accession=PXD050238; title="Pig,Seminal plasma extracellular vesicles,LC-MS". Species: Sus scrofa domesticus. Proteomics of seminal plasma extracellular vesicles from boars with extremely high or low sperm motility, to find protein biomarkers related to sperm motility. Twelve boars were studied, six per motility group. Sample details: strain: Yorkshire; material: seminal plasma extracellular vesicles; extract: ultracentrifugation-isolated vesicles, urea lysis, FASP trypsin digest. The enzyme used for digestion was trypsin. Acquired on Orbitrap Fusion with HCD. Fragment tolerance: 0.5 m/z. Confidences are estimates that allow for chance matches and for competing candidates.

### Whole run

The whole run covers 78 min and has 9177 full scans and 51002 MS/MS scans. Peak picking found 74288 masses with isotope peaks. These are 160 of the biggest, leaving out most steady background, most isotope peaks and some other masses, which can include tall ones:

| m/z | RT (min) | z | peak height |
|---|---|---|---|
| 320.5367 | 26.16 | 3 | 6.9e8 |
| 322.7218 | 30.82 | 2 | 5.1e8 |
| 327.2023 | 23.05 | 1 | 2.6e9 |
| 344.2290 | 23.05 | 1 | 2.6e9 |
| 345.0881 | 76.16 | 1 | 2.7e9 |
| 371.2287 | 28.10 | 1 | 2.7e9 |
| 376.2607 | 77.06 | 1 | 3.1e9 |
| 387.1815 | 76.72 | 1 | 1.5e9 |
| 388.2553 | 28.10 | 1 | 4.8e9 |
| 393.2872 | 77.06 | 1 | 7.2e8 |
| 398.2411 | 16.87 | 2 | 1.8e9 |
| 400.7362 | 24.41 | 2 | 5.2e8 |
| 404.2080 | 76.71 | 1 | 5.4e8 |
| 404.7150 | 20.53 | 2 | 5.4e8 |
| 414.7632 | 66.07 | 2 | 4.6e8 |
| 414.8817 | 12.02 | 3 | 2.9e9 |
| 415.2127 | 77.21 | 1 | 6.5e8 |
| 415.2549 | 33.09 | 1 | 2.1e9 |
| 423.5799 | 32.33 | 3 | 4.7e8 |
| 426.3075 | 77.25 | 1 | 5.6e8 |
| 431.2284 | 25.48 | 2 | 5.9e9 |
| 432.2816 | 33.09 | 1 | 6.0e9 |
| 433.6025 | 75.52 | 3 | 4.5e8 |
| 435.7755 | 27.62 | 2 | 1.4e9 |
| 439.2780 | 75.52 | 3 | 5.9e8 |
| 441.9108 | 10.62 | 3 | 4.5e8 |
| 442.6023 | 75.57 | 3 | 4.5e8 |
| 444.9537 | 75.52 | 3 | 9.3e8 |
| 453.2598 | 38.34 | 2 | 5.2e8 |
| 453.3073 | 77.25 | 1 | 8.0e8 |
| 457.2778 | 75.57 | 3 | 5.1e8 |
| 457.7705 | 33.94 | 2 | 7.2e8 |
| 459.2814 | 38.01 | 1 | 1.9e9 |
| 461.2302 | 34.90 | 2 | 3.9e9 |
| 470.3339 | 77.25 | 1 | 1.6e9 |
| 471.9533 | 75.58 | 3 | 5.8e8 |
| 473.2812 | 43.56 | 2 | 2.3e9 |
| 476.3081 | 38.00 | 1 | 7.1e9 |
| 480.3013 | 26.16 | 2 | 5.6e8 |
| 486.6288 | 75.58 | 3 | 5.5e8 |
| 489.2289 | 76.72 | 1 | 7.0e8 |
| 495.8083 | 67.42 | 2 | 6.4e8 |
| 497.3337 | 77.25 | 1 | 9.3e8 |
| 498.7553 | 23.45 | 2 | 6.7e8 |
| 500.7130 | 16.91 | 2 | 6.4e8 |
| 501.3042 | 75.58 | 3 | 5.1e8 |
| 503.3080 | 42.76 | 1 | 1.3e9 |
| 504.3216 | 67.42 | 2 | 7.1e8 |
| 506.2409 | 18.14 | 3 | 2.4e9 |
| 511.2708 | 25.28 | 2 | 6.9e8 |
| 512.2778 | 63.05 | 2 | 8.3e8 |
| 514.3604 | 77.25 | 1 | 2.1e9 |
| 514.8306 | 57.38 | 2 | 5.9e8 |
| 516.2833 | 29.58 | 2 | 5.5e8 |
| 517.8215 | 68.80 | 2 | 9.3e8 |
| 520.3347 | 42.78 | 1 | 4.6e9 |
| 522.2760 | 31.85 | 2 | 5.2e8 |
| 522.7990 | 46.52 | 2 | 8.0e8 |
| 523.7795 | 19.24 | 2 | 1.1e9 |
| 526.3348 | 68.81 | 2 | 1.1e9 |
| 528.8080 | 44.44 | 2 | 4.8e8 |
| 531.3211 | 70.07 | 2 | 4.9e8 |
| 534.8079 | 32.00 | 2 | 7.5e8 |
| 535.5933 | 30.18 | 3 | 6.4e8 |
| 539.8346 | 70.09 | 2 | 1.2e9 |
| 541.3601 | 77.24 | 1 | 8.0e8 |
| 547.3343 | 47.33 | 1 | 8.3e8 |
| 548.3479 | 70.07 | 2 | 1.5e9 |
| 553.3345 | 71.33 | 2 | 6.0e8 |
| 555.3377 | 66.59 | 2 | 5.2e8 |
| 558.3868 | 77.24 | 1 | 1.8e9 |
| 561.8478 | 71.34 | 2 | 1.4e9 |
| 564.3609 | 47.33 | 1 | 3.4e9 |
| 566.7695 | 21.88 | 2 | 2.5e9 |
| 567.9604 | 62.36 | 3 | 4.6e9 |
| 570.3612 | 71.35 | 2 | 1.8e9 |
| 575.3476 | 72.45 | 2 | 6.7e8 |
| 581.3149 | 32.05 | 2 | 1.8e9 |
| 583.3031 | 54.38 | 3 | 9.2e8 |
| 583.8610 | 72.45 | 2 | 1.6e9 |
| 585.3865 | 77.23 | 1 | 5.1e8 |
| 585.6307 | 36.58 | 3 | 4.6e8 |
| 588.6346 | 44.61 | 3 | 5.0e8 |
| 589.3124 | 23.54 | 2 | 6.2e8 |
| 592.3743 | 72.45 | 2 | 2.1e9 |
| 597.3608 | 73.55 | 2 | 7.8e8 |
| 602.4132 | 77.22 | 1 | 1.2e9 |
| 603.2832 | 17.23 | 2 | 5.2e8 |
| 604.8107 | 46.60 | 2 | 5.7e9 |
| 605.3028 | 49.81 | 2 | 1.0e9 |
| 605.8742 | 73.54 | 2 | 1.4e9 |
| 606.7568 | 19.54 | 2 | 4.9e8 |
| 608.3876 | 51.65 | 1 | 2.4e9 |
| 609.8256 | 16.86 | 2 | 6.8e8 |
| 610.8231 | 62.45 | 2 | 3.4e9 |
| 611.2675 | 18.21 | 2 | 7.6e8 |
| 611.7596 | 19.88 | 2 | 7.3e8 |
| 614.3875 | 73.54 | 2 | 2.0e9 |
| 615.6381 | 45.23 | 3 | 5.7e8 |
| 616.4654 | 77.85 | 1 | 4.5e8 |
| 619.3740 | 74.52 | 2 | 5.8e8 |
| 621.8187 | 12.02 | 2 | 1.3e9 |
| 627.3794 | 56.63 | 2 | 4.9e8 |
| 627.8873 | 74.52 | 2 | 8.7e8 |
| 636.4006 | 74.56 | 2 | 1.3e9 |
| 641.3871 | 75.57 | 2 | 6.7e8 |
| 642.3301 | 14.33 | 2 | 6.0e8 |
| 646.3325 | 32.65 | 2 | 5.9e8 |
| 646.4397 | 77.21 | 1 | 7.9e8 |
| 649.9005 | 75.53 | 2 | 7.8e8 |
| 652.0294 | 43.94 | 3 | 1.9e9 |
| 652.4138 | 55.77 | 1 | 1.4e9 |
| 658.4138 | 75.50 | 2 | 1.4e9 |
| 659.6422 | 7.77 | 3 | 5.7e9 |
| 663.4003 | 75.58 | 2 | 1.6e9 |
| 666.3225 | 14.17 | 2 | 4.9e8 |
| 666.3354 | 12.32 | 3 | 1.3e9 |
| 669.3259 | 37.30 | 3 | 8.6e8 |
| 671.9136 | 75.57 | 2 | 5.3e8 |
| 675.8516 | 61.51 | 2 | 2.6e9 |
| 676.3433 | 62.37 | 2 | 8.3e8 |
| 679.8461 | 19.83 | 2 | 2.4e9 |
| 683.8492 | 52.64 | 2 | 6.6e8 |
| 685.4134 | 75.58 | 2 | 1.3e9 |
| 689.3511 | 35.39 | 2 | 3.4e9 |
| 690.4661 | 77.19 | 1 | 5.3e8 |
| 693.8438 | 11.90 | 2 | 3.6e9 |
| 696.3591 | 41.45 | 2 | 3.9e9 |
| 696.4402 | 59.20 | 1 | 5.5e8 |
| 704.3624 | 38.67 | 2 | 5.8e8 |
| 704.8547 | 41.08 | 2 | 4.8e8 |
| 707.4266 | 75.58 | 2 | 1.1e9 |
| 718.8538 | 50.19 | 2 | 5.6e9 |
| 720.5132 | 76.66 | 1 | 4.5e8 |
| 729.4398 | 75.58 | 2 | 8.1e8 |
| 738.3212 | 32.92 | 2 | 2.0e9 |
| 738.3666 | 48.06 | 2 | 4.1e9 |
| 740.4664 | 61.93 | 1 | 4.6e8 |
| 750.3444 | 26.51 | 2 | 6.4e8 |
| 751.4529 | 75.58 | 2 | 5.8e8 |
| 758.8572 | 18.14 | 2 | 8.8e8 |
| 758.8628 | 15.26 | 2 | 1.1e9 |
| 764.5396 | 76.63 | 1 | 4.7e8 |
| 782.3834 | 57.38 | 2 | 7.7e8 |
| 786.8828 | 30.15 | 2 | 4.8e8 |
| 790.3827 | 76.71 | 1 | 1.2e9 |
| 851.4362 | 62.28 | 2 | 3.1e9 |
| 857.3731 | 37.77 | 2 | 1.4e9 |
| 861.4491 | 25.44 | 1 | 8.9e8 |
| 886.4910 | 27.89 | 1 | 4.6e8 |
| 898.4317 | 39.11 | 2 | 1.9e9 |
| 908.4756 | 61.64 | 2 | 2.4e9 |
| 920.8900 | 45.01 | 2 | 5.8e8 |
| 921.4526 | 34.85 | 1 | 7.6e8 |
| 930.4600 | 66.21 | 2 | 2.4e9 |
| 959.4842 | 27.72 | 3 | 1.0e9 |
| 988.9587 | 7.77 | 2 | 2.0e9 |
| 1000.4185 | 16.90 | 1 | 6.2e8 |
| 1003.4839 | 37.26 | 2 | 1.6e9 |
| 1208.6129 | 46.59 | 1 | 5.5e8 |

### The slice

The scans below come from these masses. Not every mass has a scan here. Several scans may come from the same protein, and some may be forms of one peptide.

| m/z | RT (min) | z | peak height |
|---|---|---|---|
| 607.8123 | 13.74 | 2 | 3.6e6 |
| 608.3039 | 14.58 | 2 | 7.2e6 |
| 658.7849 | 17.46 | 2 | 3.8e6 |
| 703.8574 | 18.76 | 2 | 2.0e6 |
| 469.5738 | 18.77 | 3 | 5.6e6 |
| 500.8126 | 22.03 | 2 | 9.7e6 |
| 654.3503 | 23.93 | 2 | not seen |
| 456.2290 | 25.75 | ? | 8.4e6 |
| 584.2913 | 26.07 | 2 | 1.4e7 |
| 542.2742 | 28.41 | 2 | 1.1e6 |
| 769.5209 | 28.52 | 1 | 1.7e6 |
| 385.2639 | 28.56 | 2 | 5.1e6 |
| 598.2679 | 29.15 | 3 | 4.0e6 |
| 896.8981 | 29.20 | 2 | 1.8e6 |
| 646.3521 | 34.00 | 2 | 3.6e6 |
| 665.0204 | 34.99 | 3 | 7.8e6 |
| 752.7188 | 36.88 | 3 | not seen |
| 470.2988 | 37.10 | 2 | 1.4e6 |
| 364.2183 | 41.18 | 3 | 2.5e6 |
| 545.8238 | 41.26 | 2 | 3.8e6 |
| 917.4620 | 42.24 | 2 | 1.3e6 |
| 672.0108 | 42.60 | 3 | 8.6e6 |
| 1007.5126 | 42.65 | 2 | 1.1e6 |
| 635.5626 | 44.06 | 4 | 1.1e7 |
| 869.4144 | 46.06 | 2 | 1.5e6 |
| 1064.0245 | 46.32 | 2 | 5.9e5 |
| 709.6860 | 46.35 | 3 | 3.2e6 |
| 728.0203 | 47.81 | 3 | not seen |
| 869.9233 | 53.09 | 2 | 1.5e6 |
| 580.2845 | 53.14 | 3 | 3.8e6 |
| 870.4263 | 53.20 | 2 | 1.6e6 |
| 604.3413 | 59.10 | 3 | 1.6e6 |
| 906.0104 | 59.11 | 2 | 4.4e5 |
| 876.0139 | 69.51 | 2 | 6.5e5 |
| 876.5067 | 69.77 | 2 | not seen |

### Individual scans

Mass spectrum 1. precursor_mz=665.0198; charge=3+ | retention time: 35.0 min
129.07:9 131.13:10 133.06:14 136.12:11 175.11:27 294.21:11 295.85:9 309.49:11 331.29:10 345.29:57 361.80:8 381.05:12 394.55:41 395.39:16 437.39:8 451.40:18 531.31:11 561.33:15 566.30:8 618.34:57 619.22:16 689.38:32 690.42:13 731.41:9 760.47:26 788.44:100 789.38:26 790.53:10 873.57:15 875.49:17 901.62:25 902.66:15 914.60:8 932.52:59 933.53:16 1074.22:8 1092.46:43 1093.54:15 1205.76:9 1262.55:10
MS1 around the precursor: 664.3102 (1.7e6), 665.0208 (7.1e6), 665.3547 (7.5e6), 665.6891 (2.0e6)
Interpretation: HRPQVAVIC[Carbamidomethyl]GSGLGGLTDR
Conf.: firm, 98%
Peak assignments:
y1 175.11
b2 294.21
b6++ 345.29
b7++ or y8++ 394.55
b8++ 451.40
b9++ 531.31
y5 561.33
y6 or b5 618.34
b6 689.38
b6 M+1 690.42
y7 731.41
a7 760.47
y8 or b7 788.44
a8 873.57
y9 875.49
y10 932.52
y10 M+1 933.53
y11 1092.46
y11 M+1 1093.54
b11 or y12 1205.76
b12 1262.55

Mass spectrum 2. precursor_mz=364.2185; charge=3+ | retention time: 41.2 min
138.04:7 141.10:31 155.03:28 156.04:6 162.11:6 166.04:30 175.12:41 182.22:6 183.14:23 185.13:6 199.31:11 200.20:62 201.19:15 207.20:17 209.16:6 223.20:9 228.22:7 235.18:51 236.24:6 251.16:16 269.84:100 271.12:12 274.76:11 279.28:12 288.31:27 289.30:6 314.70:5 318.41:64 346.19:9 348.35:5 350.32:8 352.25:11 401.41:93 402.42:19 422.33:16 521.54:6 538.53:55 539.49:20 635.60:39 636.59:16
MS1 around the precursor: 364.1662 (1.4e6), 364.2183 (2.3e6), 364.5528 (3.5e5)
Interpretation: NILDPHLLR
Conf.: firm, 99%
Peak assignments:
y1 175.12
a2 200.20
b2 228.22
y6+++ 251.16
y4++ 269.84
y2 288.31
y5++ 318.41
y3 401.41
y4 538.53
y4 M+1 539.49
y5 635.60
y5 M+1 636.59

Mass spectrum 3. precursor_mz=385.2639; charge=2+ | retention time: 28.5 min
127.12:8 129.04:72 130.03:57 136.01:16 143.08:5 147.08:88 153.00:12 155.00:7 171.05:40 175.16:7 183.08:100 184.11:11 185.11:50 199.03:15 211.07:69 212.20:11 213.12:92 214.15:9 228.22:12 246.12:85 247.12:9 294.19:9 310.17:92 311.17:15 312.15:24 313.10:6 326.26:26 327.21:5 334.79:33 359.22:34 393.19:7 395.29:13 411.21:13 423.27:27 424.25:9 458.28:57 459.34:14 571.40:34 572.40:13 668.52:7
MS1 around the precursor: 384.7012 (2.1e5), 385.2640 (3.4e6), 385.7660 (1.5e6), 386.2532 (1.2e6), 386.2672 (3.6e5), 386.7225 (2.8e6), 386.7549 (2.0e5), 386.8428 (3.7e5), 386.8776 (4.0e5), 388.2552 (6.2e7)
Interpretation: TPIVIVK
Conf.: firm, 99%
Peak assignments:
y1-H2O 129.04
y1 147.08
a2 171.05
b2 199.03
y2-H2O 228.22
y2 246.12
b3-H2O 294.19
b3 312.15
y6++ 334.79
y3 359.22
b4-H2O 393.19
b4 411.21
y4 458.28
y4 M+1 459.34
y5 571.40
y5 M+1 572.40
y6 668.52

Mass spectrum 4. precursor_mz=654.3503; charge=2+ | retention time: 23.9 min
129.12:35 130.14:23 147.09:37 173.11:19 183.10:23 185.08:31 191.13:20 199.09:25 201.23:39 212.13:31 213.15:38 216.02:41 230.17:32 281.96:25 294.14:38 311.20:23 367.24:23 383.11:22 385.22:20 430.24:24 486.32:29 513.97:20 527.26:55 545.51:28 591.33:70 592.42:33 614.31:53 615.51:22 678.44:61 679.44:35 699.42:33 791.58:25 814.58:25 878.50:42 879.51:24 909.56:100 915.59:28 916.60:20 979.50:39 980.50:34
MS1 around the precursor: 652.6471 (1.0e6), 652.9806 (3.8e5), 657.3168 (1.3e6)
Interpretation: LSQTSISPSIM[Oxidation]K
Conf.: firm, 99%
Peak assignments:
y1-H2O 129.12
y1 147.09
a2 173.11
b2-H2O 183.10
b2 201.23
y2 294.14
b3-H2O 311.20
b4 430.24
y10-H2O++ 545.51
y5 591.33
y5 M+1 592.42
y6 678.44
y6 M+1 679.44
b7-H2O 699.42
y7 791.58
b8 814.58
y8 878.50
y8 M+1 879.51
y9 979.50

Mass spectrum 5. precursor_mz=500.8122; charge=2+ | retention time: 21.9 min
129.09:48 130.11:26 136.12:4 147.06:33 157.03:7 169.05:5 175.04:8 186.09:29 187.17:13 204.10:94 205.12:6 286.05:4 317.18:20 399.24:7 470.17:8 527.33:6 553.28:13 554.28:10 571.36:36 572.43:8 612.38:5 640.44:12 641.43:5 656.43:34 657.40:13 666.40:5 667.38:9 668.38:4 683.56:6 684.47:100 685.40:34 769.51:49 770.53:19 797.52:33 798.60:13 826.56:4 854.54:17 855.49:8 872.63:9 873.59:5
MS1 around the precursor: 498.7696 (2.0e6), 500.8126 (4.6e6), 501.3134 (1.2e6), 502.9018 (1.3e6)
Interpretation: RLEATLIGK
Conf.: firm, 99%
Peak assignments:
a1 129.09
y1 147.06
y2-H2O 186.09
y2 204.10
y3 317.18
b3 399.24
b4 470.17
b5-H2O 553.28
b5 571.36
b5 M+1 572.43
b6-H2O 666.40
b6-NH3 667.38
b6-NH3 M+1 668.38
b6 684.47
b6 M+1 685.40
b7 797.52
b7 M+1 798.60
b8 854.54
b8 M+1 855.49

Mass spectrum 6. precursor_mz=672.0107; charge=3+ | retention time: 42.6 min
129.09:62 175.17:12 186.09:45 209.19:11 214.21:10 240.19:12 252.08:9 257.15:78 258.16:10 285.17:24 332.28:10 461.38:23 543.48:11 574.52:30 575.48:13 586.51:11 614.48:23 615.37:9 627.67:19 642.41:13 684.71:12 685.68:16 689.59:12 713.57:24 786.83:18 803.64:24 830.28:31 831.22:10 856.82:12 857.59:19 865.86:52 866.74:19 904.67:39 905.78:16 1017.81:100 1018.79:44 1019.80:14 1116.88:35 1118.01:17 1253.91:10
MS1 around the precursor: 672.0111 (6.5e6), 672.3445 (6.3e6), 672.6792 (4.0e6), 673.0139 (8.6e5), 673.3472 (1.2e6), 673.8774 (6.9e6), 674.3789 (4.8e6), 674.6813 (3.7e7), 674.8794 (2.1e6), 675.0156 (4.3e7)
Interpretation: AGGVASGFNHVLTNDLSAQR
Conf.: firm, 99%
Peak assignments:
b2 129.09
y1 175.17
b3 186.09
b4 or y2-H2O 285.17
y4 461.38
y5 574.52
y5 M+1 575.48
y11++ 627.67
y12++ 684.71
y6 689.59
y14++ 786.83
y7 803.64
y15++ 830.28
b18++ or y16-H2O++ 856.82
y16++ 865.86
y8 904.67
y8 M+1 905.78
y9 1017.81
y9 M+1 1018.79
y10 1116.88
y10 M+1 1118.01
y11 1253.91

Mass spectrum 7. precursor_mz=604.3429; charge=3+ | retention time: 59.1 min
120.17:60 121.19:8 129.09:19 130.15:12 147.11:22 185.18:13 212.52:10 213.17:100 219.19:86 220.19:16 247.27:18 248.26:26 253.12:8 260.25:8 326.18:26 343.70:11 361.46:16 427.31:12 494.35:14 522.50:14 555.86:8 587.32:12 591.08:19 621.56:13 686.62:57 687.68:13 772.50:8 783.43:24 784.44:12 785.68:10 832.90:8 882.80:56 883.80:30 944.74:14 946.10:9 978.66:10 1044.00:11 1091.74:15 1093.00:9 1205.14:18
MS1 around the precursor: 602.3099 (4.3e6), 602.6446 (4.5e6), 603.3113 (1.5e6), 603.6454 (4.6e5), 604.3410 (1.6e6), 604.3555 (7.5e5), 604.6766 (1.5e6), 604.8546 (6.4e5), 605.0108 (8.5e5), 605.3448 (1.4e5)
Interpretation: FVGVLDHVNDQLILTK
Conf.: firm, 99%
Peak assignments:
imm. F 120.17
y1 147.11
a2 219.19
b2 247.27
y2 248.26
y3 361.46
y9++ or y14+++ 522.50
y5 587.32
y10++ 591.08
y14++ 783.43
y15++ or b15++ 832.90
y8 944.74

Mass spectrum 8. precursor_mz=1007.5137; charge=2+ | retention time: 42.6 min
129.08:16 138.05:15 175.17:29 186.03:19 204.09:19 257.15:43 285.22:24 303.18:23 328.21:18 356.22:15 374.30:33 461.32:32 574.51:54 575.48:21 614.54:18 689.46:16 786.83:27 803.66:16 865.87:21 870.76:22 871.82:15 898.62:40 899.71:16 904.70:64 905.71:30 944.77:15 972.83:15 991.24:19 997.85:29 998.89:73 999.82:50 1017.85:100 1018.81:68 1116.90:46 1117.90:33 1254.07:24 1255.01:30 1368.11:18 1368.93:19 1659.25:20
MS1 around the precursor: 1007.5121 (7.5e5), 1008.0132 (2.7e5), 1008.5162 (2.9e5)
The same neutral mass as scan 6, in a different charge state and at about the same time. Shared peaks include that scan's y6, y7, y8, y9, y10, y11, y14++ and y16++.
Interpretation: AGGVASGFNHVLTNDLSAQR
Conf.: firm, 99%
Peak assignments:
b2 129.08
y1 175.17
b3 186.03
b4 285.22
y2 303.18
a5 328.21
b5 356.22
y3 374.30
y4 461.32
y5 574.51
y5 M+1 575.48
y6 689.46
y14++ 786.83
y7 803.66
y16++ 865.87
b10 898.62
b10 M+1 899.71
y8 904.70
y8 M+1 905.71
b11 997.85
p-H2O++ 998.89
y9 1017.85
y9 M+1 1018.81
y10 1116.90
y10 M+1 1117.90
y11 1254.07
y12 1368.11
y12 M+1 1368.93
y15 1659.25

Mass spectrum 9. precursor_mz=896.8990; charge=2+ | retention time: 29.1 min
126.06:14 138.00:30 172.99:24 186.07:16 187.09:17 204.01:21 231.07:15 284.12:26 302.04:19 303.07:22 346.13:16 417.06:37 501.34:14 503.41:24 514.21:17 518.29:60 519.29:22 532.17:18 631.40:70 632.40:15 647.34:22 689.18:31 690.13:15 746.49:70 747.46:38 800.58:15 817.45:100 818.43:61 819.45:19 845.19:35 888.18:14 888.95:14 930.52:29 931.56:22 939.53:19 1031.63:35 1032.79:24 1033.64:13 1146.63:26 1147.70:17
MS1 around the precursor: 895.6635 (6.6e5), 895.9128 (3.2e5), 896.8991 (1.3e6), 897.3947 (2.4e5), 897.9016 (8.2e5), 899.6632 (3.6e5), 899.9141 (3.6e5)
Interpretation: DGEDDDDTIADITNRK
Conf.: firm, 99%
Peak assignments:
b2 172.99
b3-H2O 284.12
b3 302.04
y2 303.07
b4 417.06
y4-NH3 501.34
b5-H2O 514.21
y4 518.29
y4 M+1 519.29
b5 532.17
y5 631.40
y5 M+1 632.40
b6 647.34
y12++ 689.18
y6 or y13++ 746.49
y7 817.45
y7 M+1 818.43
b8-H2O 845.19
p-H2O++ 888.18
y8 930.52
y8 M+1 931.56
y9 1031.63
y9 M+1 1032.79
y10 1146.63
y10 M+1 1147.70

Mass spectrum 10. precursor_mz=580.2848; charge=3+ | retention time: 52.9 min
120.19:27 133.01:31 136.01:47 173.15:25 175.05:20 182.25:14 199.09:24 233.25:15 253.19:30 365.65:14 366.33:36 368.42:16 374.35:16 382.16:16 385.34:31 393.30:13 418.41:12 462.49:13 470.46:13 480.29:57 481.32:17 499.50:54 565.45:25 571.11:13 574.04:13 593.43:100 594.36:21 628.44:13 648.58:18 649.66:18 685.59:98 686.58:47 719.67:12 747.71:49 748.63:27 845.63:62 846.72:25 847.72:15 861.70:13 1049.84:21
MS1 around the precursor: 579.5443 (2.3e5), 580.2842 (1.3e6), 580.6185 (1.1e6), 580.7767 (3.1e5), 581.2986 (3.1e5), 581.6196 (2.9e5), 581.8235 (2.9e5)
Interpretation: DHINLPGFC[Carbamidomethyl]GENPLR
Conf.: firm, 99%
Peak assignments:
imm. F 120.19
y1 or b3-H2O++ 175.05
b2 253.19
b3 366.33
y3-NH3 368.42
b7++ 374.35
y3 385.34
b4-H2O 462.49
b4 480.29
b4 M+1 481.32
y4 499.50
y10++ 574.04
b5 593.43
b5 M+1 594.36
y5 628.44
y6 685.59
y6 M+1 686.58
b7 747.71
b7 M+1 748.63
y7 845.63
y7 M+1 846.72
y9 1049.84

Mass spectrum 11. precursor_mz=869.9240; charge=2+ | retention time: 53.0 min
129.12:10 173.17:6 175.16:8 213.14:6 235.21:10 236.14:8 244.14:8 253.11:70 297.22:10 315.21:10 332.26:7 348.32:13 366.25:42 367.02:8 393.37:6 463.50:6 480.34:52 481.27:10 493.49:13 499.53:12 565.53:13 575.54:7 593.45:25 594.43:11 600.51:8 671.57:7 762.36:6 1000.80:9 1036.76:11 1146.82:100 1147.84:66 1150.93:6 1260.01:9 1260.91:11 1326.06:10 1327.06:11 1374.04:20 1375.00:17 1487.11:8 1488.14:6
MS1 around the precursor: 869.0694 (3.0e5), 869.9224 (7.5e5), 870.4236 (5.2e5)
Same neutral mass as scan 10, in a different charge state and at about the same time. Shared peaks include that scan's b2, b3, b4, b5 and y4.
Interpretation: DHINLPGFC[Carbamidomethyl]GENPLR
Conf.: good, 90%
Peak assignments:
y1 175.16
b2-H2O 235.21
b2 253.11
b3-H2O 348.32
b3 366.25
b4-NH3 463.50
b4 480.34
b4 M+1 481.27
y4 499.53
a5 565.53
b5-H2O 575.54
b5 593.45
b5 M+1 594.43
b9-H2O 1036.76
y10 1146.82
y10 M+1 1147.84
y11 1260.01
y12 1374.04
y12 M+1 1375.00
y13 1487.11
y13 M+1 1488.14

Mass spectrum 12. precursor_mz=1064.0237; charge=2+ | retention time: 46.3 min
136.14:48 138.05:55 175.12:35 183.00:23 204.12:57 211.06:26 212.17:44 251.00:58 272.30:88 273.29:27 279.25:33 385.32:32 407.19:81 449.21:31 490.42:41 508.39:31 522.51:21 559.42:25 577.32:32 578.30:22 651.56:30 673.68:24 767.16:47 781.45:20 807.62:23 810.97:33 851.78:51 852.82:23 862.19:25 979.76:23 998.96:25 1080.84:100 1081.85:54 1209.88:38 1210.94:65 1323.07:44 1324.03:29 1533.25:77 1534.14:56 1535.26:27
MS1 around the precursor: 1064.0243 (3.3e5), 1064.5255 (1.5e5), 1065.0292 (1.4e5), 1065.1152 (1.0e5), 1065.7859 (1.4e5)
Interpretation: DYQTSPLLETQAEEHLPR
Conf.: firm, 99%
Peak assignments:
imm. Y 136.14
y1 175.12
y2 272.30
b2 279.25
y3 385.32
b3 407.19
b4-H2O 490.42
b4 508.39
y4 522.51
b5-H2O 577.32
y5 651.56
y13++ 767.16
y7 851.78
y7 M+1 852.82
y8 979.76
y9 1080.84
y9 M+1 1081.85
y10 1209.88
y11 1323.07
y11 M+1 1324.03
y13 1533.25
y13 M+1 1534.14

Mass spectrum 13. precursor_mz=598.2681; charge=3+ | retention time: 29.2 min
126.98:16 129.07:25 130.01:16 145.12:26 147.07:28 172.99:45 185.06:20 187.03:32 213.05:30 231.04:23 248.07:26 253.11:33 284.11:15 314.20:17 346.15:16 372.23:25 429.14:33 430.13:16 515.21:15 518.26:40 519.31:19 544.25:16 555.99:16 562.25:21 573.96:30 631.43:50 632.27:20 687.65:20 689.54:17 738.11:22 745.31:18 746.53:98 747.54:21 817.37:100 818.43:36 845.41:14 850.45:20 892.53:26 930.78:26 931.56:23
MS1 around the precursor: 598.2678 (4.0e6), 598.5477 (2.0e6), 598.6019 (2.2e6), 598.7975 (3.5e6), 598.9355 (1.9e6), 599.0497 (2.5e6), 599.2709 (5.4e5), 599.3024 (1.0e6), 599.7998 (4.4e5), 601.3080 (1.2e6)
The same neutral mass as scan 9, in a different charge state and at about the same time. Shared peaks include scan 9's b2, y4 and y7.
Interpretation: DGEDDDDTIADITNRK
Conf.: firm, 99%
Peak assignments:
y1-H2O 129.07
a2 145.12
y1 147.07
b2 172.99
b3-H2O 284.11
y4 518.26
y4 M+1 519.31
y10++ 573.96
y5 or y11++ 631.43
y6 or y13++ 746.53
y7 817.37
y7 M+1 818.43

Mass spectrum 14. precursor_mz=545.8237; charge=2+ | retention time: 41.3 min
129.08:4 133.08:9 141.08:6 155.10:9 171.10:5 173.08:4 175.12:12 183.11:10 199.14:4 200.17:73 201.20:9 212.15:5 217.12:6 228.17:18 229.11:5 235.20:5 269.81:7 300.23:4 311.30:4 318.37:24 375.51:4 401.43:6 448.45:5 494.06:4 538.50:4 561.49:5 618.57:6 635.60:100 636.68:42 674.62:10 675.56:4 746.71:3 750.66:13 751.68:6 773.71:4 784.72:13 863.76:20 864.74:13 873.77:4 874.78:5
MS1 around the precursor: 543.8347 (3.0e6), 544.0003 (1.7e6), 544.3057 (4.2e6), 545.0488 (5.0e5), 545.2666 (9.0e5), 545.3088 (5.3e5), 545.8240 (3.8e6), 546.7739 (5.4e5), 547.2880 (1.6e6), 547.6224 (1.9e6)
The same neutral mass as scan 2, at another charge and at about the same time. Shared peaks include scan 2's b2, y1, y3, y4, y4++, y5 and y5++.
Interpretation: NILDPHLLR
Conf.: firm, 99%
Peak assignments:
y1 175.12
a2 200.17
b2 228.17
y4++ 269.81
y5++ 318.37
y3 401.43
y4 538.50
y5-NH3 618.57
y5 635.60
y5 M+1 636.68
y6 750.66
y6 M+1 751.68
y7 863.76
y7 M+1 864.74

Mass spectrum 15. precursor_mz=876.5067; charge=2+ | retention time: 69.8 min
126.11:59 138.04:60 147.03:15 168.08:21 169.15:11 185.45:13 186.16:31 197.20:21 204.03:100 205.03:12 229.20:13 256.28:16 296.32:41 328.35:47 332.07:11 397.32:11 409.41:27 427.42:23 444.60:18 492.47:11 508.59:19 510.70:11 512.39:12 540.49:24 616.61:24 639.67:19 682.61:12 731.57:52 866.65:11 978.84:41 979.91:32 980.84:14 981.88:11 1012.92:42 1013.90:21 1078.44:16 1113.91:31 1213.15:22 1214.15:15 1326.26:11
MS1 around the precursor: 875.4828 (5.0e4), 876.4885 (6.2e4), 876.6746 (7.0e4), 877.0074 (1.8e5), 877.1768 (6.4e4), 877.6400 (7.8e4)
Interpretation: MPVVLVTPLAN[Deamidated]GDLALK
Conf.: firm, 98%
Peak assignments:
b2 229.20
b3 328.35
b4-H2O 409.41
b4 427.42
y4 444.60
a5 512.39
b5 540.49
y6 616.61
b6 639.67
y7 731.57
y10 1012.92
y10 M+1 1013.90
y11 1113.91
y12 1213.15
y12 M+1 1214.15

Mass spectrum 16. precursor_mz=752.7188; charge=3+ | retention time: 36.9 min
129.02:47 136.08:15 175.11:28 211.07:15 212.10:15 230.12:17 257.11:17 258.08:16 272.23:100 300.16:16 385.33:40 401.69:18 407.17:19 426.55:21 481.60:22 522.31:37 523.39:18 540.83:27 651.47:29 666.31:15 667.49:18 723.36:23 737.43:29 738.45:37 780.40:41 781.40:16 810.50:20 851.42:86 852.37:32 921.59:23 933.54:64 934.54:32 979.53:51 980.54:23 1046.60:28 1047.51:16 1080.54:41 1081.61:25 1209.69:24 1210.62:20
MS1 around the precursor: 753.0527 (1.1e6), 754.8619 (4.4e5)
Interpretation: KDYQTSPLLETQAEEHLPR at M+1
Conf.: firm, 99%
Peak assignments:
imm. Y 136.08
y1 175.11
y2 272.23
y3 385.33
b3 407.17
y7++ 426.55
y4 522.31
y9++ or y14+++ 540.83
y5 651.47
b6 723.36
b13++ 738.45
y6 780.40
y6 M+1 781.40
y14++ 810.50
y7 851.42
y7 M+1 852.37
b8 933.54
b8 M+1 934.54
y8 979.53
y8 M+1 980.54
b9 1046.60
b9 M+1 1047.51
y9 1080.54
y9 M+1 1081.61
y10 1209.69
y10 M+1 1210.62

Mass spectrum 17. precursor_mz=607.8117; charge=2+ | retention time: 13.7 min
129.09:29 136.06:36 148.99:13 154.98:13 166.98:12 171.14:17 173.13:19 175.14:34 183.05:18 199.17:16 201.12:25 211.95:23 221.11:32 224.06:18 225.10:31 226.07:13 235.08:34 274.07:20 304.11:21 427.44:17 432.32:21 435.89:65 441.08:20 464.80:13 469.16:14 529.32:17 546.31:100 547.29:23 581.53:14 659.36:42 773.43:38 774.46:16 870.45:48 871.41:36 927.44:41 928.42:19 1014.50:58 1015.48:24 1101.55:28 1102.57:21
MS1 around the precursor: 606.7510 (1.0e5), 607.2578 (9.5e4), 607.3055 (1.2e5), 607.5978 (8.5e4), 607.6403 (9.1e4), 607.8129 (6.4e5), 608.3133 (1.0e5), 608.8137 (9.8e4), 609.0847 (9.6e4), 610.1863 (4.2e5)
Interpretation: LSSGPNINQER
Conf.: firm, 99%
Peak assignments:
a2 173.13
y1 175.14
b2-H2O 183.05
b2 201.12
y2 304.11
y3 432.32
y7++ 435.89
y4-NH3 529.32
y4 546.31
y4 M+1 547.29
y5 659.36
y6 773.43
y6 M+1 774.46
y7 870.45
y8 927.44
y8 M+1 928.42
y9 1014.50
y9 M+1 1015.48
y10 1101.55
y10 M+1 1102.57

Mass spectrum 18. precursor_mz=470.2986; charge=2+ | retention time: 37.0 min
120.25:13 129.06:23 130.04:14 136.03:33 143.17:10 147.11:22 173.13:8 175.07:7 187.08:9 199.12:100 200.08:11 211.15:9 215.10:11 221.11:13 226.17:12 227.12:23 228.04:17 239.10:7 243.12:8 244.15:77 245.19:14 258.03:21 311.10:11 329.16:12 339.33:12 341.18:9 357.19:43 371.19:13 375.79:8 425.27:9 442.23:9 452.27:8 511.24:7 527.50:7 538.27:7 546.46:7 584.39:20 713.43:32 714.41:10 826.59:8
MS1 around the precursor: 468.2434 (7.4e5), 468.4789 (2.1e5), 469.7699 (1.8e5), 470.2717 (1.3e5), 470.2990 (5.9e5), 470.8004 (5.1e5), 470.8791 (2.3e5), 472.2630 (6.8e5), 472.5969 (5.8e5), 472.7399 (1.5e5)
Interpretation: LLEGAVLPK
Conf.: firm, 99%
Peak assignments:
y1-H2O 129.06
y1 147.11
a2 199.12
y2-H2O 226.17
b2 227.12
y2 244.15
y3-H2O 339.33
y3 357.19
y5 527.50
y6 584.39
y7 713.43
y7 M+1 714.41
y8 826.59

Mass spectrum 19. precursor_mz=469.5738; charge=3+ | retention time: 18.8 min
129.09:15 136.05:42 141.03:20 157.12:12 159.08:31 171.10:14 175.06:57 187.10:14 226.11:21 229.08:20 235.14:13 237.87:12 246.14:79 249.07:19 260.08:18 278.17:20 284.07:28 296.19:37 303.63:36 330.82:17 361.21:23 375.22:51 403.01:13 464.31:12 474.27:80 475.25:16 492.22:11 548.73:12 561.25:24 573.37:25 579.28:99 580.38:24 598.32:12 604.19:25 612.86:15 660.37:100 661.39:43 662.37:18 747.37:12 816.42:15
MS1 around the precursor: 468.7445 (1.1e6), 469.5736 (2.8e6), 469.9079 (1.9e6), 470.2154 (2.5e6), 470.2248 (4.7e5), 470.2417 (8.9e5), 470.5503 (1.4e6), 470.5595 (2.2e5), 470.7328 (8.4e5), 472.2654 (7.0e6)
Interpretation: ASHPADPASVVEAR
Conf.: firm, 99%
Peak assignments:
b2-H2O 141.03
y1-H2O 157.12
b2 159.08
y1 175.06
y4++ 237.87
y2 246.14
b3-H2O 278.17
b3 296.19
y6++ 330.82
y3 375.22
b5 464.31
y4 474.27
y4 M+1 475.25
b6-H2O 561.25
y5 573.37
b6 579.28
b6 M+1 580.38
y6 660.37
y6 M+1 661.39
b8 747.37

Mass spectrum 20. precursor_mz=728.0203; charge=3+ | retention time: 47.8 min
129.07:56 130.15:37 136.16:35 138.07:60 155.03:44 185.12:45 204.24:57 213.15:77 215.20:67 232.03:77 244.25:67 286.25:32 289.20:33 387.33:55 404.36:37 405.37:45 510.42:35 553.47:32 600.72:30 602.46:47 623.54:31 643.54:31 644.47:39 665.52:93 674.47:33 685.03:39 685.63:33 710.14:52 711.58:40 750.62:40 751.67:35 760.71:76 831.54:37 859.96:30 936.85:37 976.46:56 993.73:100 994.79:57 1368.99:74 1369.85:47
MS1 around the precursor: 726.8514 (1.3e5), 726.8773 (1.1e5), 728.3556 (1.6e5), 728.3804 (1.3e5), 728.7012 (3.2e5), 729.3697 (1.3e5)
Interpretation: AC[Carbamidomethyl]GFN[Deamidated]TVTTHVPWSLHEPK
Conf.: good, 85%
Peak assignments:
y1-H2O 129.07
a2 204.24
b2 232.03
y2 244.25
b3 289.20
y4 510.42
y5 623.54
y8 993.73
y8 M+1 994.79

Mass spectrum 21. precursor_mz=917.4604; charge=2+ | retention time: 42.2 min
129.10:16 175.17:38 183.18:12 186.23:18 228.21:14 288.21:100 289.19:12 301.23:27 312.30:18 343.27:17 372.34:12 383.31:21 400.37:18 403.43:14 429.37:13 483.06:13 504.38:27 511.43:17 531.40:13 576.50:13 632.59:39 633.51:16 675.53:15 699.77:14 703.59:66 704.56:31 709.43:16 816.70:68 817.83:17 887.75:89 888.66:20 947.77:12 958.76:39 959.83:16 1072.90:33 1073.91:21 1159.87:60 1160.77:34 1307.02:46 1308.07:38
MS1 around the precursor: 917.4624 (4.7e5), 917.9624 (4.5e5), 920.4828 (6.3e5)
Interpretation: GAVDGQFSNAALAQTDIR
Conf.: firm, 99%
Peak assignments:
y1 175.17
b3 228.21
y2 288.21
b4 343.27
a5 372.34
b5 400.37
y3 403.43
y4 504.38
b6-NH3 511.43
y5 632.59
y5 M+1 633.51
b7 675.53
y6 703.59
y6 M+1 704.56
y7 816.70
y7 M+1 817.83
y8 887.75
y8 M+1 888.66
b10 947.77
y9 958.76
y9 M+1 959.83
y10 1072.90
y10 M+1 1073.91
y11 1159.87
y11 M+1 1160.77
y12 1307.02
y12 M+1 1308.07

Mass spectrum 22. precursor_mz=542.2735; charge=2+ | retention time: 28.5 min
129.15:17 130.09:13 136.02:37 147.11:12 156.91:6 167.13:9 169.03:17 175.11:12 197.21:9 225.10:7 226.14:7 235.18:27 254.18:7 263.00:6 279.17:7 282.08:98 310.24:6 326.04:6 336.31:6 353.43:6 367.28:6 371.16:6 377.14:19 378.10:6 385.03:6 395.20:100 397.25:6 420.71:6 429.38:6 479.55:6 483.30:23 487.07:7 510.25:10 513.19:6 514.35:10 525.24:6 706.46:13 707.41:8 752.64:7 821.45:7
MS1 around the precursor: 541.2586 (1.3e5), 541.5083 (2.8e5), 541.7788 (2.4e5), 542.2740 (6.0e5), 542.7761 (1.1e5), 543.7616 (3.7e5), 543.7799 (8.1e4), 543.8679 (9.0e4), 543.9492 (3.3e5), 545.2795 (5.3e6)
Interpretation: VYDPVAEYK
Conf.: firm, 99%
Peak assignments:
y1-H2O 129.15
imm. Y 136.02
y1 147.11
a2 235.18
b2 263.00
y2 310.24
y4 510.25
y6 706.46
y7 821.45

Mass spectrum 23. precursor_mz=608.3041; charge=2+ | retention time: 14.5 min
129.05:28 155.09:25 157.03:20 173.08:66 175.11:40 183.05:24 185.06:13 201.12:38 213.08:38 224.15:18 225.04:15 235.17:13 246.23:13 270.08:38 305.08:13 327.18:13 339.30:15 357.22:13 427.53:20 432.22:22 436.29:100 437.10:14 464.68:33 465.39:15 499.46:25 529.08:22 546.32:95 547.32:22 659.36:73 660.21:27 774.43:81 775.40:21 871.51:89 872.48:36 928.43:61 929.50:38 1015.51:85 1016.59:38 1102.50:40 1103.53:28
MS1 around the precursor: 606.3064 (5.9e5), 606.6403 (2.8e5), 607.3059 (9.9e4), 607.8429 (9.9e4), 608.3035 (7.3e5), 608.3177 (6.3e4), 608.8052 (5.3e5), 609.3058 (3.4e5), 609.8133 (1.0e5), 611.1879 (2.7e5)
Relative to scan 17, the neutral mass is about 0.98 Da heavier. Shared peaks include that scan's b2, y1, y3, y4, y5 and y7++.
Interpretation: LSSGPN[Deamidated]INQER
Conf.: good, 90%
Could also be: LSSGPNIN[Deamidated]QER (speculative, 5%)
Localization is not certain.
Peak assignments for the first candidate:
y1-H2O 157.03
a2 173.08
y1 175.11
b2-H2O 183.05
b2 201.12
b3-H2O 270.08
b4-H2O 327.18
y3 432.22
y7++ 436.29
y8++ 464.68
y9-H2O++ 499.46
y4 546.32
y4 M+1 547.32
y5 659.36
y5 M+1 660.21
y6 774.43
y6 M+1 775.40
y7 871.51
y7 M+1 872.48
y8 928.43
y8 M+1 929.50
y9 1015.51
y9 M+1 1016.59
y10 1102.50
y10 M+1 1103.53

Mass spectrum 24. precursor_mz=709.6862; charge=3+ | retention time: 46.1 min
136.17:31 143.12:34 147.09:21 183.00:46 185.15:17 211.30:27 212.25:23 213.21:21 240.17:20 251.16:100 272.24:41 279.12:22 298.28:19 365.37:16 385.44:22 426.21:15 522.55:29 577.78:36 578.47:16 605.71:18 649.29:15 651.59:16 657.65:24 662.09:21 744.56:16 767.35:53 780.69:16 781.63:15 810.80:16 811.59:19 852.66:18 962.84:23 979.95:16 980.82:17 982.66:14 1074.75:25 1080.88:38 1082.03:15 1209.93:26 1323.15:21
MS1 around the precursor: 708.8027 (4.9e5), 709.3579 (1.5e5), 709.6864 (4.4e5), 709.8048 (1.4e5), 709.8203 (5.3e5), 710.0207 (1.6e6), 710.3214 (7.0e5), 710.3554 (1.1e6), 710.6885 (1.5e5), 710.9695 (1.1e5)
The same neutral mass as scan 12, at another charge and at about the same time. The peaks in common include that scan's y2, y3, y4, y5, y8, y9, y10 and y13++.
Interpretation: DYQTSPLLETQAEEHLPR
Conf.: firm, 99%
Peak assignments:
imm. Y 136.17
a2 251.16
y2 272.24
b2 279.12
y3 385.44
y4 522.55
b5-NH3 578.47
y10++ 605.71
y5 651.59
y11++ 662.09
y13++ 767.35
y6 780.69
y14++ 810.80
y8 979.95
y9 1080.88
y9 M+1 1082.03
y10 1209.93

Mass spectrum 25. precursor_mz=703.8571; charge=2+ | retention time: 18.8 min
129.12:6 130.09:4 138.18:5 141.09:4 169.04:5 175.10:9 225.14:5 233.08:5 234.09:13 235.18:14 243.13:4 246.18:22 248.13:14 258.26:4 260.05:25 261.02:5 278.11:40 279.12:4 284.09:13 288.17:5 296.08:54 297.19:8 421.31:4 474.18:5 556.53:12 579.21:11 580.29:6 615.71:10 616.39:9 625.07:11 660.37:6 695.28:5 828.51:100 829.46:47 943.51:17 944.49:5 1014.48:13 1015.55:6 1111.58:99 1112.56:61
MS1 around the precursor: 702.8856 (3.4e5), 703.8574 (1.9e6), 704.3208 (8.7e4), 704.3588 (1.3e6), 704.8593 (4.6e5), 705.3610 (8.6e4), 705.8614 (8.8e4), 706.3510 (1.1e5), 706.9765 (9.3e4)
Same neutral mass as scan 19, at another charge and at about the same time. Recurring here: that scan's b3, b6, y1, y2, y4 and y6.
Interpretation: ASHPADPASVVEAR
Conf.: firm, 99%
Peak assignments:
b2-H2O 141.09
y1 175.10
y2 246.18
b3-H2O 278.11
b3 296.08
y4 474.18
y11++ 556.53
b6 579.21
y12++ 625.07
y6 660.37
y8 828.51
y8 M+1 829.46
y9 943.51
y9 M+1 944.49
y10 1014.48
y10 M+1 1015.55
y11 1111.58
y11 M+1 1112.56

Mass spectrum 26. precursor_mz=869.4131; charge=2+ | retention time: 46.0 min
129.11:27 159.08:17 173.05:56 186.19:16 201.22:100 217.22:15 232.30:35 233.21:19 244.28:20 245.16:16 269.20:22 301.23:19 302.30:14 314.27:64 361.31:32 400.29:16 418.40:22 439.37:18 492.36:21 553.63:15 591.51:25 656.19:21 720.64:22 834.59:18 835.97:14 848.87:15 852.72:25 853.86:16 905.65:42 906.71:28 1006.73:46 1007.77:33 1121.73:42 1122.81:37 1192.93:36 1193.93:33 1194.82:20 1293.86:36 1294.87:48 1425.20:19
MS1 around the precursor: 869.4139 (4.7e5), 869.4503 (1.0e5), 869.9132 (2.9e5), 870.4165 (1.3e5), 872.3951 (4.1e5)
Interpretation: SLLMTADTGQEVMEGR
Conf.: firm, 99%
Peak assignments:
b2 201.22
y2 232.30
b3 314.27
y3 361.31
y4 492.36
y5 591.51
y6 720.64
y7 848.87
y8 905.65
y8 M+1 906.71
y9 1006.73
y9 M+1 1007.77
y10 1121.73
y10 M+1 1122.81
y11 1192.93
y11 M+1 1193.93
y12 1293.86

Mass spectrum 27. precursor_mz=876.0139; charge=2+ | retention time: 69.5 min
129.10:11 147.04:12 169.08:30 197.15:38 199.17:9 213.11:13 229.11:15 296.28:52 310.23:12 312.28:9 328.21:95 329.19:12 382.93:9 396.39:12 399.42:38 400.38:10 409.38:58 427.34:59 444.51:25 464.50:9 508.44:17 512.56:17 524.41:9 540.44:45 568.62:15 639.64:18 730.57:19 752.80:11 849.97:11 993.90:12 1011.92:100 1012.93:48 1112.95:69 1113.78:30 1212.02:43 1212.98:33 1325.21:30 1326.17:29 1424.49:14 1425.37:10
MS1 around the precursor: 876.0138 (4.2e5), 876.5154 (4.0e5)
Against scan 15, the neutral mass is about 0.99 Da lighter. The peaks in common include scan 15's b2, b3, b4, b5, b6 and y4.
Interpretation: MPVVLVTPLANGDLALK
Conf.: firm, 99%
Peak assignments:
y1 147.04
b2 229.11
b3-H2O 310.23
b3 328.21
a4 399.42
b4-H2O 409.38
b4 427.34
y4 444.51
a5 512.56
b5 540.44
b6 639.64
y7 730.57
y10 1011.92
y10 M+1 1012.93
y11 1112.95
y11 M+1 1113.78
y12 1212.02
y12 M+1 1212.98
y13 1325.21
y13 M+1 1326.17

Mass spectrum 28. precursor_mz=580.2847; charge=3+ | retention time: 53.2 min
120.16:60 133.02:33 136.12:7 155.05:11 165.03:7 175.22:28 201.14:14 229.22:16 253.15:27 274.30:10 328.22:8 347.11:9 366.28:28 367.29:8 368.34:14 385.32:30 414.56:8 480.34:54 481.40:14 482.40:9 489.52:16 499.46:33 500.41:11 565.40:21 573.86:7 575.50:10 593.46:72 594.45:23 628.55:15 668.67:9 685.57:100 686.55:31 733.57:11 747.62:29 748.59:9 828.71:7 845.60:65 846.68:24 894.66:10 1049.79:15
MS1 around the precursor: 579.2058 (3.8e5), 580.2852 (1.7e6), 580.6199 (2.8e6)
Same precursor as scan 10 and at about the same time. The peaks in common include scan 10's b7, y3, y4, y5, y6, y7, y9 and y10++.
Interpretation: DHINLPGFC[Carbamidomethyl]GENPLR
Conf.: firm, 99%
Peak assignments:
imm. F 120.16
y1 175.22
b2 253.15
b3 366.28
b3 M+1 367.29
y3-NH3 368.34
y3 385.32
y7-H2O++ 414.56
b4 480.34
b4 M+1 481.40
y4 499.46
y4 M+1 500.41
y10++ 573.86
b5-H2O 575.50
b5 593.46
b5 M+1 594.45
y5 628.55
y6 685.57
y6 M+1 686.55
b7 747.62
b7 M+1 748.59
y7-NH3 828.71
y7 845.60
y7 M+1 846.68
b8 894.66
y9 1049.79

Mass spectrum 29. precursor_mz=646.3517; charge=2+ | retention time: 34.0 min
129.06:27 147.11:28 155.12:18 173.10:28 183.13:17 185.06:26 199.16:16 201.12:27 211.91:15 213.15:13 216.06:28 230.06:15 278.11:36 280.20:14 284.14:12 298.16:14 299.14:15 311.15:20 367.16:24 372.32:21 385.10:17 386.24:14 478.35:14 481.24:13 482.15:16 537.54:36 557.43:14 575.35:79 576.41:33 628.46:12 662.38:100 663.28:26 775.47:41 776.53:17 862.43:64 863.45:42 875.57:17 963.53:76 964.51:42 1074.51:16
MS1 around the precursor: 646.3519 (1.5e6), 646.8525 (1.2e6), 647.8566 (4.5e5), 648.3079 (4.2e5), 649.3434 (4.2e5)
Relative to scan 4, this peptide measures about 16.00 Da lighter. Recurring here: scan 4's b2 and y1. Shifted by that mass: that scan's y2 to 278.11, y5 to 575.35, y6 to 662.38, y7 to 775.47, y8 to 862.43.
Interpretation: LSQTSISPSIMK
Conf.: firm, 99%
Peak assignments:
y1-H2O 129.06
y1 147.11
a2 173.10
b2-H2O 183.13
b2 201.12
y2 278.11
b3-H2O 311.15
y4 478.35
y5 575.35
y5 M+1 576.41
y6 662.38
y6 M+1 663.28
y7 775.47
y7 M+1 776.53
y8 862.43
y8 M+1 863.45
y9 963.53
y9 M+1 964.51
y10-NH3 1074.51

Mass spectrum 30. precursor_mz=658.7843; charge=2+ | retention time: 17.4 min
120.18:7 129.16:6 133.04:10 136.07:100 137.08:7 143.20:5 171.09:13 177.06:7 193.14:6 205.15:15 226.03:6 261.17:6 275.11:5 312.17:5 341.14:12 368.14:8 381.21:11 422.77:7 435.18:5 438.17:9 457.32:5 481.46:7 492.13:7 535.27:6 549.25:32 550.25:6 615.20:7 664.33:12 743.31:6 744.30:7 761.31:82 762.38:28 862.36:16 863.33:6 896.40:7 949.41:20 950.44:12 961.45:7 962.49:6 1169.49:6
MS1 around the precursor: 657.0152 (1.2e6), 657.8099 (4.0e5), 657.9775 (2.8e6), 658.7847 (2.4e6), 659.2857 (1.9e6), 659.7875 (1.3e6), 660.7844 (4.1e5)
Interpretation: FGYSTPDGGC[Carbamidomethyl]QK
Conf.: firm, 99%
Peak assignments:
y1-H2O 129.16
imm. Y 136.07
a2 177.06
b2 205.15
y2 275.11
b3 368.14
y7++ 381.21
y8-H2O++ 422.77
y3 435.18
b4-NH3 438.17
y4 492.13
y5 549.25
y5 M+1 550.25
y6 664.33
y7-H2O 743.31
y7-NH3 744.30
y7 761.31
y7 M+1 762.38
y8 862.36
y8 M+1 863.33
y9 949.41
y9 M+1 950.44
y11 1169.49

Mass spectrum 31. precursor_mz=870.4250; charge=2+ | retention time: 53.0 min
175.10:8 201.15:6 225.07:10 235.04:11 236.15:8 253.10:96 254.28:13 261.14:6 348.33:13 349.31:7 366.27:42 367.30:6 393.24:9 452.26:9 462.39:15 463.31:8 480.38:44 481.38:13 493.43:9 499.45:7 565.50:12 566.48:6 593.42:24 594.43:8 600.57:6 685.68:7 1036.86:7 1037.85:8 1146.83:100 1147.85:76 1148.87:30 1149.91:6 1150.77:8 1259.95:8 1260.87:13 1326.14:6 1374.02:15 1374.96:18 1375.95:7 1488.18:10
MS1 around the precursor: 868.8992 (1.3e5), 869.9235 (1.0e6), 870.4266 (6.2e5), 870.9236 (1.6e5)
Interpretation: DHINLPGFC[Carbamidomethyl]GENPLR at M+1
Conf.: firm, 99%
Peak assignments:
y1 175.10
a2 225.07
b2-H2O 235.04
b2 253.10
b3-H2O 348.33
b3 366.27
a4 452.26
b4-H2O 462.39
b4 480.38
y4 499.45
a5 565.50
b5 593.42
b5 M+1 594.43
y6 685.68
y10 1146.83
y10 M+1 1147.85
y11 1259.95
y12 1374.02

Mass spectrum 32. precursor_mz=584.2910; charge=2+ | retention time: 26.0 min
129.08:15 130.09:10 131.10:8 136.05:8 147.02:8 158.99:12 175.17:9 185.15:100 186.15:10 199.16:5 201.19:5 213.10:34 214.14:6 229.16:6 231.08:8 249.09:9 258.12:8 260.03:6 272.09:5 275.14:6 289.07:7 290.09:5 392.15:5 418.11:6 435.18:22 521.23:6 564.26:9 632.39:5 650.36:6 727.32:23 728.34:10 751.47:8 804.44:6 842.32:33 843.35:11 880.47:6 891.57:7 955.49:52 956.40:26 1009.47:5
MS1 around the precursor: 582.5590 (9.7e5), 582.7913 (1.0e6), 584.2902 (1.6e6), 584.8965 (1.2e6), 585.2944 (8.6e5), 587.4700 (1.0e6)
Interpretation: VILDYEC[Carbamidomethyl]QK
Conf.: firm, 99%
Peak assignments:
y1-H2O 129.08
imm. Y 136.05
y1 147.02
a2 185.15
b2 213.10
y2-NH3 258.12
y2 275.14
y3-NH3 418.11
y3 435.18
y4 564.26
y5 727.32
y5 M+1 728.34
y6 842.32
y6 M+1 843.35
y7 955.49
y7 M+1 956.40

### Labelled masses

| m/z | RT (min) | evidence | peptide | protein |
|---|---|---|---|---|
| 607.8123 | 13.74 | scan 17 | LSSGPNINQER | Uncharacterized protein (I3LVS2) |
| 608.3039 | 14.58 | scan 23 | LSSGPN[Deamidated]INQER (site uncertain) | Uncharacterized protein (I3LVS2) |
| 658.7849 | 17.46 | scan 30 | FGYSTPDGGC[Carbamidomethyl]QK | Lipocalin/cytosolic fatty-acid binding domain-containing protein (A0A4X1SD78) |
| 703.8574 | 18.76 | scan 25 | ASHPADPASVVEAR | Dipeptidyl peptidase 2 (A0A8D0MWR2) |
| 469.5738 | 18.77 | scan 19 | ASHPADPASVVEAR | Dipeptidyl peptidase 2 (A0A8D0MWR2) |
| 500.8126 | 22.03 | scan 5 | RLEATLIGK | Dipeptidyl peptidase 2 (A0A8D0MWR2) |
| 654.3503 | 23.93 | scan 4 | LSQTSISPSIM[Oxidation]K | Uncharacterized protein (I3LVS2) |
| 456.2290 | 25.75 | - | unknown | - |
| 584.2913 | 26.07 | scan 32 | VILDYEC[Carbamidomethyl]QK | PNP |
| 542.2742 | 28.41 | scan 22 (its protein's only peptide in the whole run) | VYDPVAEYK | phosphatidylinositol-3,5-bisphosphate 3-phosphatase (A0A8D1YH51) (rests on one peptide) |
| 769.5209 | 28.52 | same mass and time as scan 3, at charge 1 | TPIVIVK | SCIN |
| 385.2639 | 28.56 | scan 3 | TPIVIVK | SCIN |
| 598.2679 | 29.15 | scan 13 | DGEDDDDTIADITNRK | SCIN |
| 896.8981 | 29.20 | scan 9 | DGEDDDDTIADITNRK | SCIN |
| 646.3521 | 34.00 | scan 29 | LSQTSISPSIMK | Uncharacterized protein (I3LVS2) |
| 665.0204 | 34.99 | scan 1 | HRPQVAVIC[Carbamidomethyl]GSGLGGLTDR | PNP |
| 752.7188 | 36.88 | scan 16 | KDYQTSPLLETQAEEHLPR at M+1 | SCIN |
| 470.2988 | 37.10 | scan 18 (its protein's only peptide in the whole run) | LLEGAVLPK | ARRDC5 (rests on one peptide) |
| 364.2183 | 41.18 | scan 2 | NILDPHLLR | Uncharacterized protein (I3LVS2) |
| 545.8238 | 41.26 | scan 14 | NILDPHLLR | Uncharacterized protein (I3LVS2) |
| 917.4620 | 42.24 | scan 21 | GAVDGQFSNAALAQTDIR | Lipocalin/cytosolic fatty-acid binding domain-containing protein (A0A4X1SD78) |
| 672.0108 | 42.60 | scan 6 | AGGVASGFNHVLTNDLSAQR | SCIN |
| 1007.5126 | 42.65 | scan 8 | AGGVASGFNHVLTNDLSAQR | SCIN |
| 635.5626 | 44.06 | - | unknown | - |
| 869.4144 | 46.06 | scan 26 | SLLMTADTGQEVMEGR | Uncharacterized protein (I3LVS2) |
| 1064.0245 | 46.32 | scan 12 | DYQTSPLLETQAEEHLPR | SCIN |
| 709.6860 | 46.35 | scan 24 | DYQTSPLLETQAEEHLPR | SCIN |
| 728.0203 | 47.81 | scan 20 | AC[Carbamidomethyl]GFN[Deamidated]TVTTHVPWSLHEPK | Uncharacterized protein (I3LVS2) |
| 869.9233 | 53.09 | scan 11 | DHINLPGFC[Carbamidomethyl]GENPLR | PNP |
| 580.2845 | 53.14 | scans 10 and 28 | DHINLPGFC[Carbamidomethyl]GENPLR | PNP |
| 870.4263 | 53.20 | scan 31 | DHINLPGFC[Carbamidomethyl]GENPLR at M+1 | PNP |
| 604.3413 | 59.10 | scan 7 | FVGVLDHVNDQLILTK | Uncharacterized protein (I3LVS2) |
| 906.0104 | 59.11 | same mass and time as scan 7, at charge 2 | FVGVLDHVNDQLILTK | Uncharacterized protein (I3LVS2) |
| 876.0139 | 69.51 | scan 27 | MPVVLVTPLANGDLALK | Lipocalin/cytosolic fatty-acid binding domain-containing protein (A0A4X1SD78) |
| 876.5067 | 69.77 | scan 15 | MPVVLVTPLAN[Deamidated]GDLALK | Lipocalin/cytosolic fatty-acid binding domain-containing protein (A0A4X1SD78) |

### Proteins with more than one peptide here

- Scans 1, 10, 11, 28, 31 and 32: 3 peptides of Purine nucleoside phosphorylase (PNP, A0A8D2CDT2). These scans cover residues 38-56, 149-163 and 260-268 of its 303 residues.
- Scans 2, 4, 7, 14, 17, 20, 23, 26 and 29: 6 peptides of Uncharacterized protein (LOC110255463, I3LVS2). These scans cover residues 32-43, 89-107, 228-243, 291-299, 461-476 and 496-506 of its 655 residues.
- Scans 3, 6, 8, 9, 12, 13, 16 and 24: 5 peptides of Scinderin (SCIN, A0A8D0I3T1). These scans cover residues 119-138, 232-247, 597-615 and 689-695 of its 715 residues.
- Scans 5, 19 and 25: 2 peptides of Dipeptidyl peptidase 2 (A0A8D0MWR2). These scans cover residues 821-843 of its 864 residues.
- Scans 15, 21, 27 and 30: 3 peptides of Lipocalin/cytosolic fatty-acid binding domain-containing protein (A0A4X1SD78). These scans cover residues 179-207 and 215-232 of its 303 residues.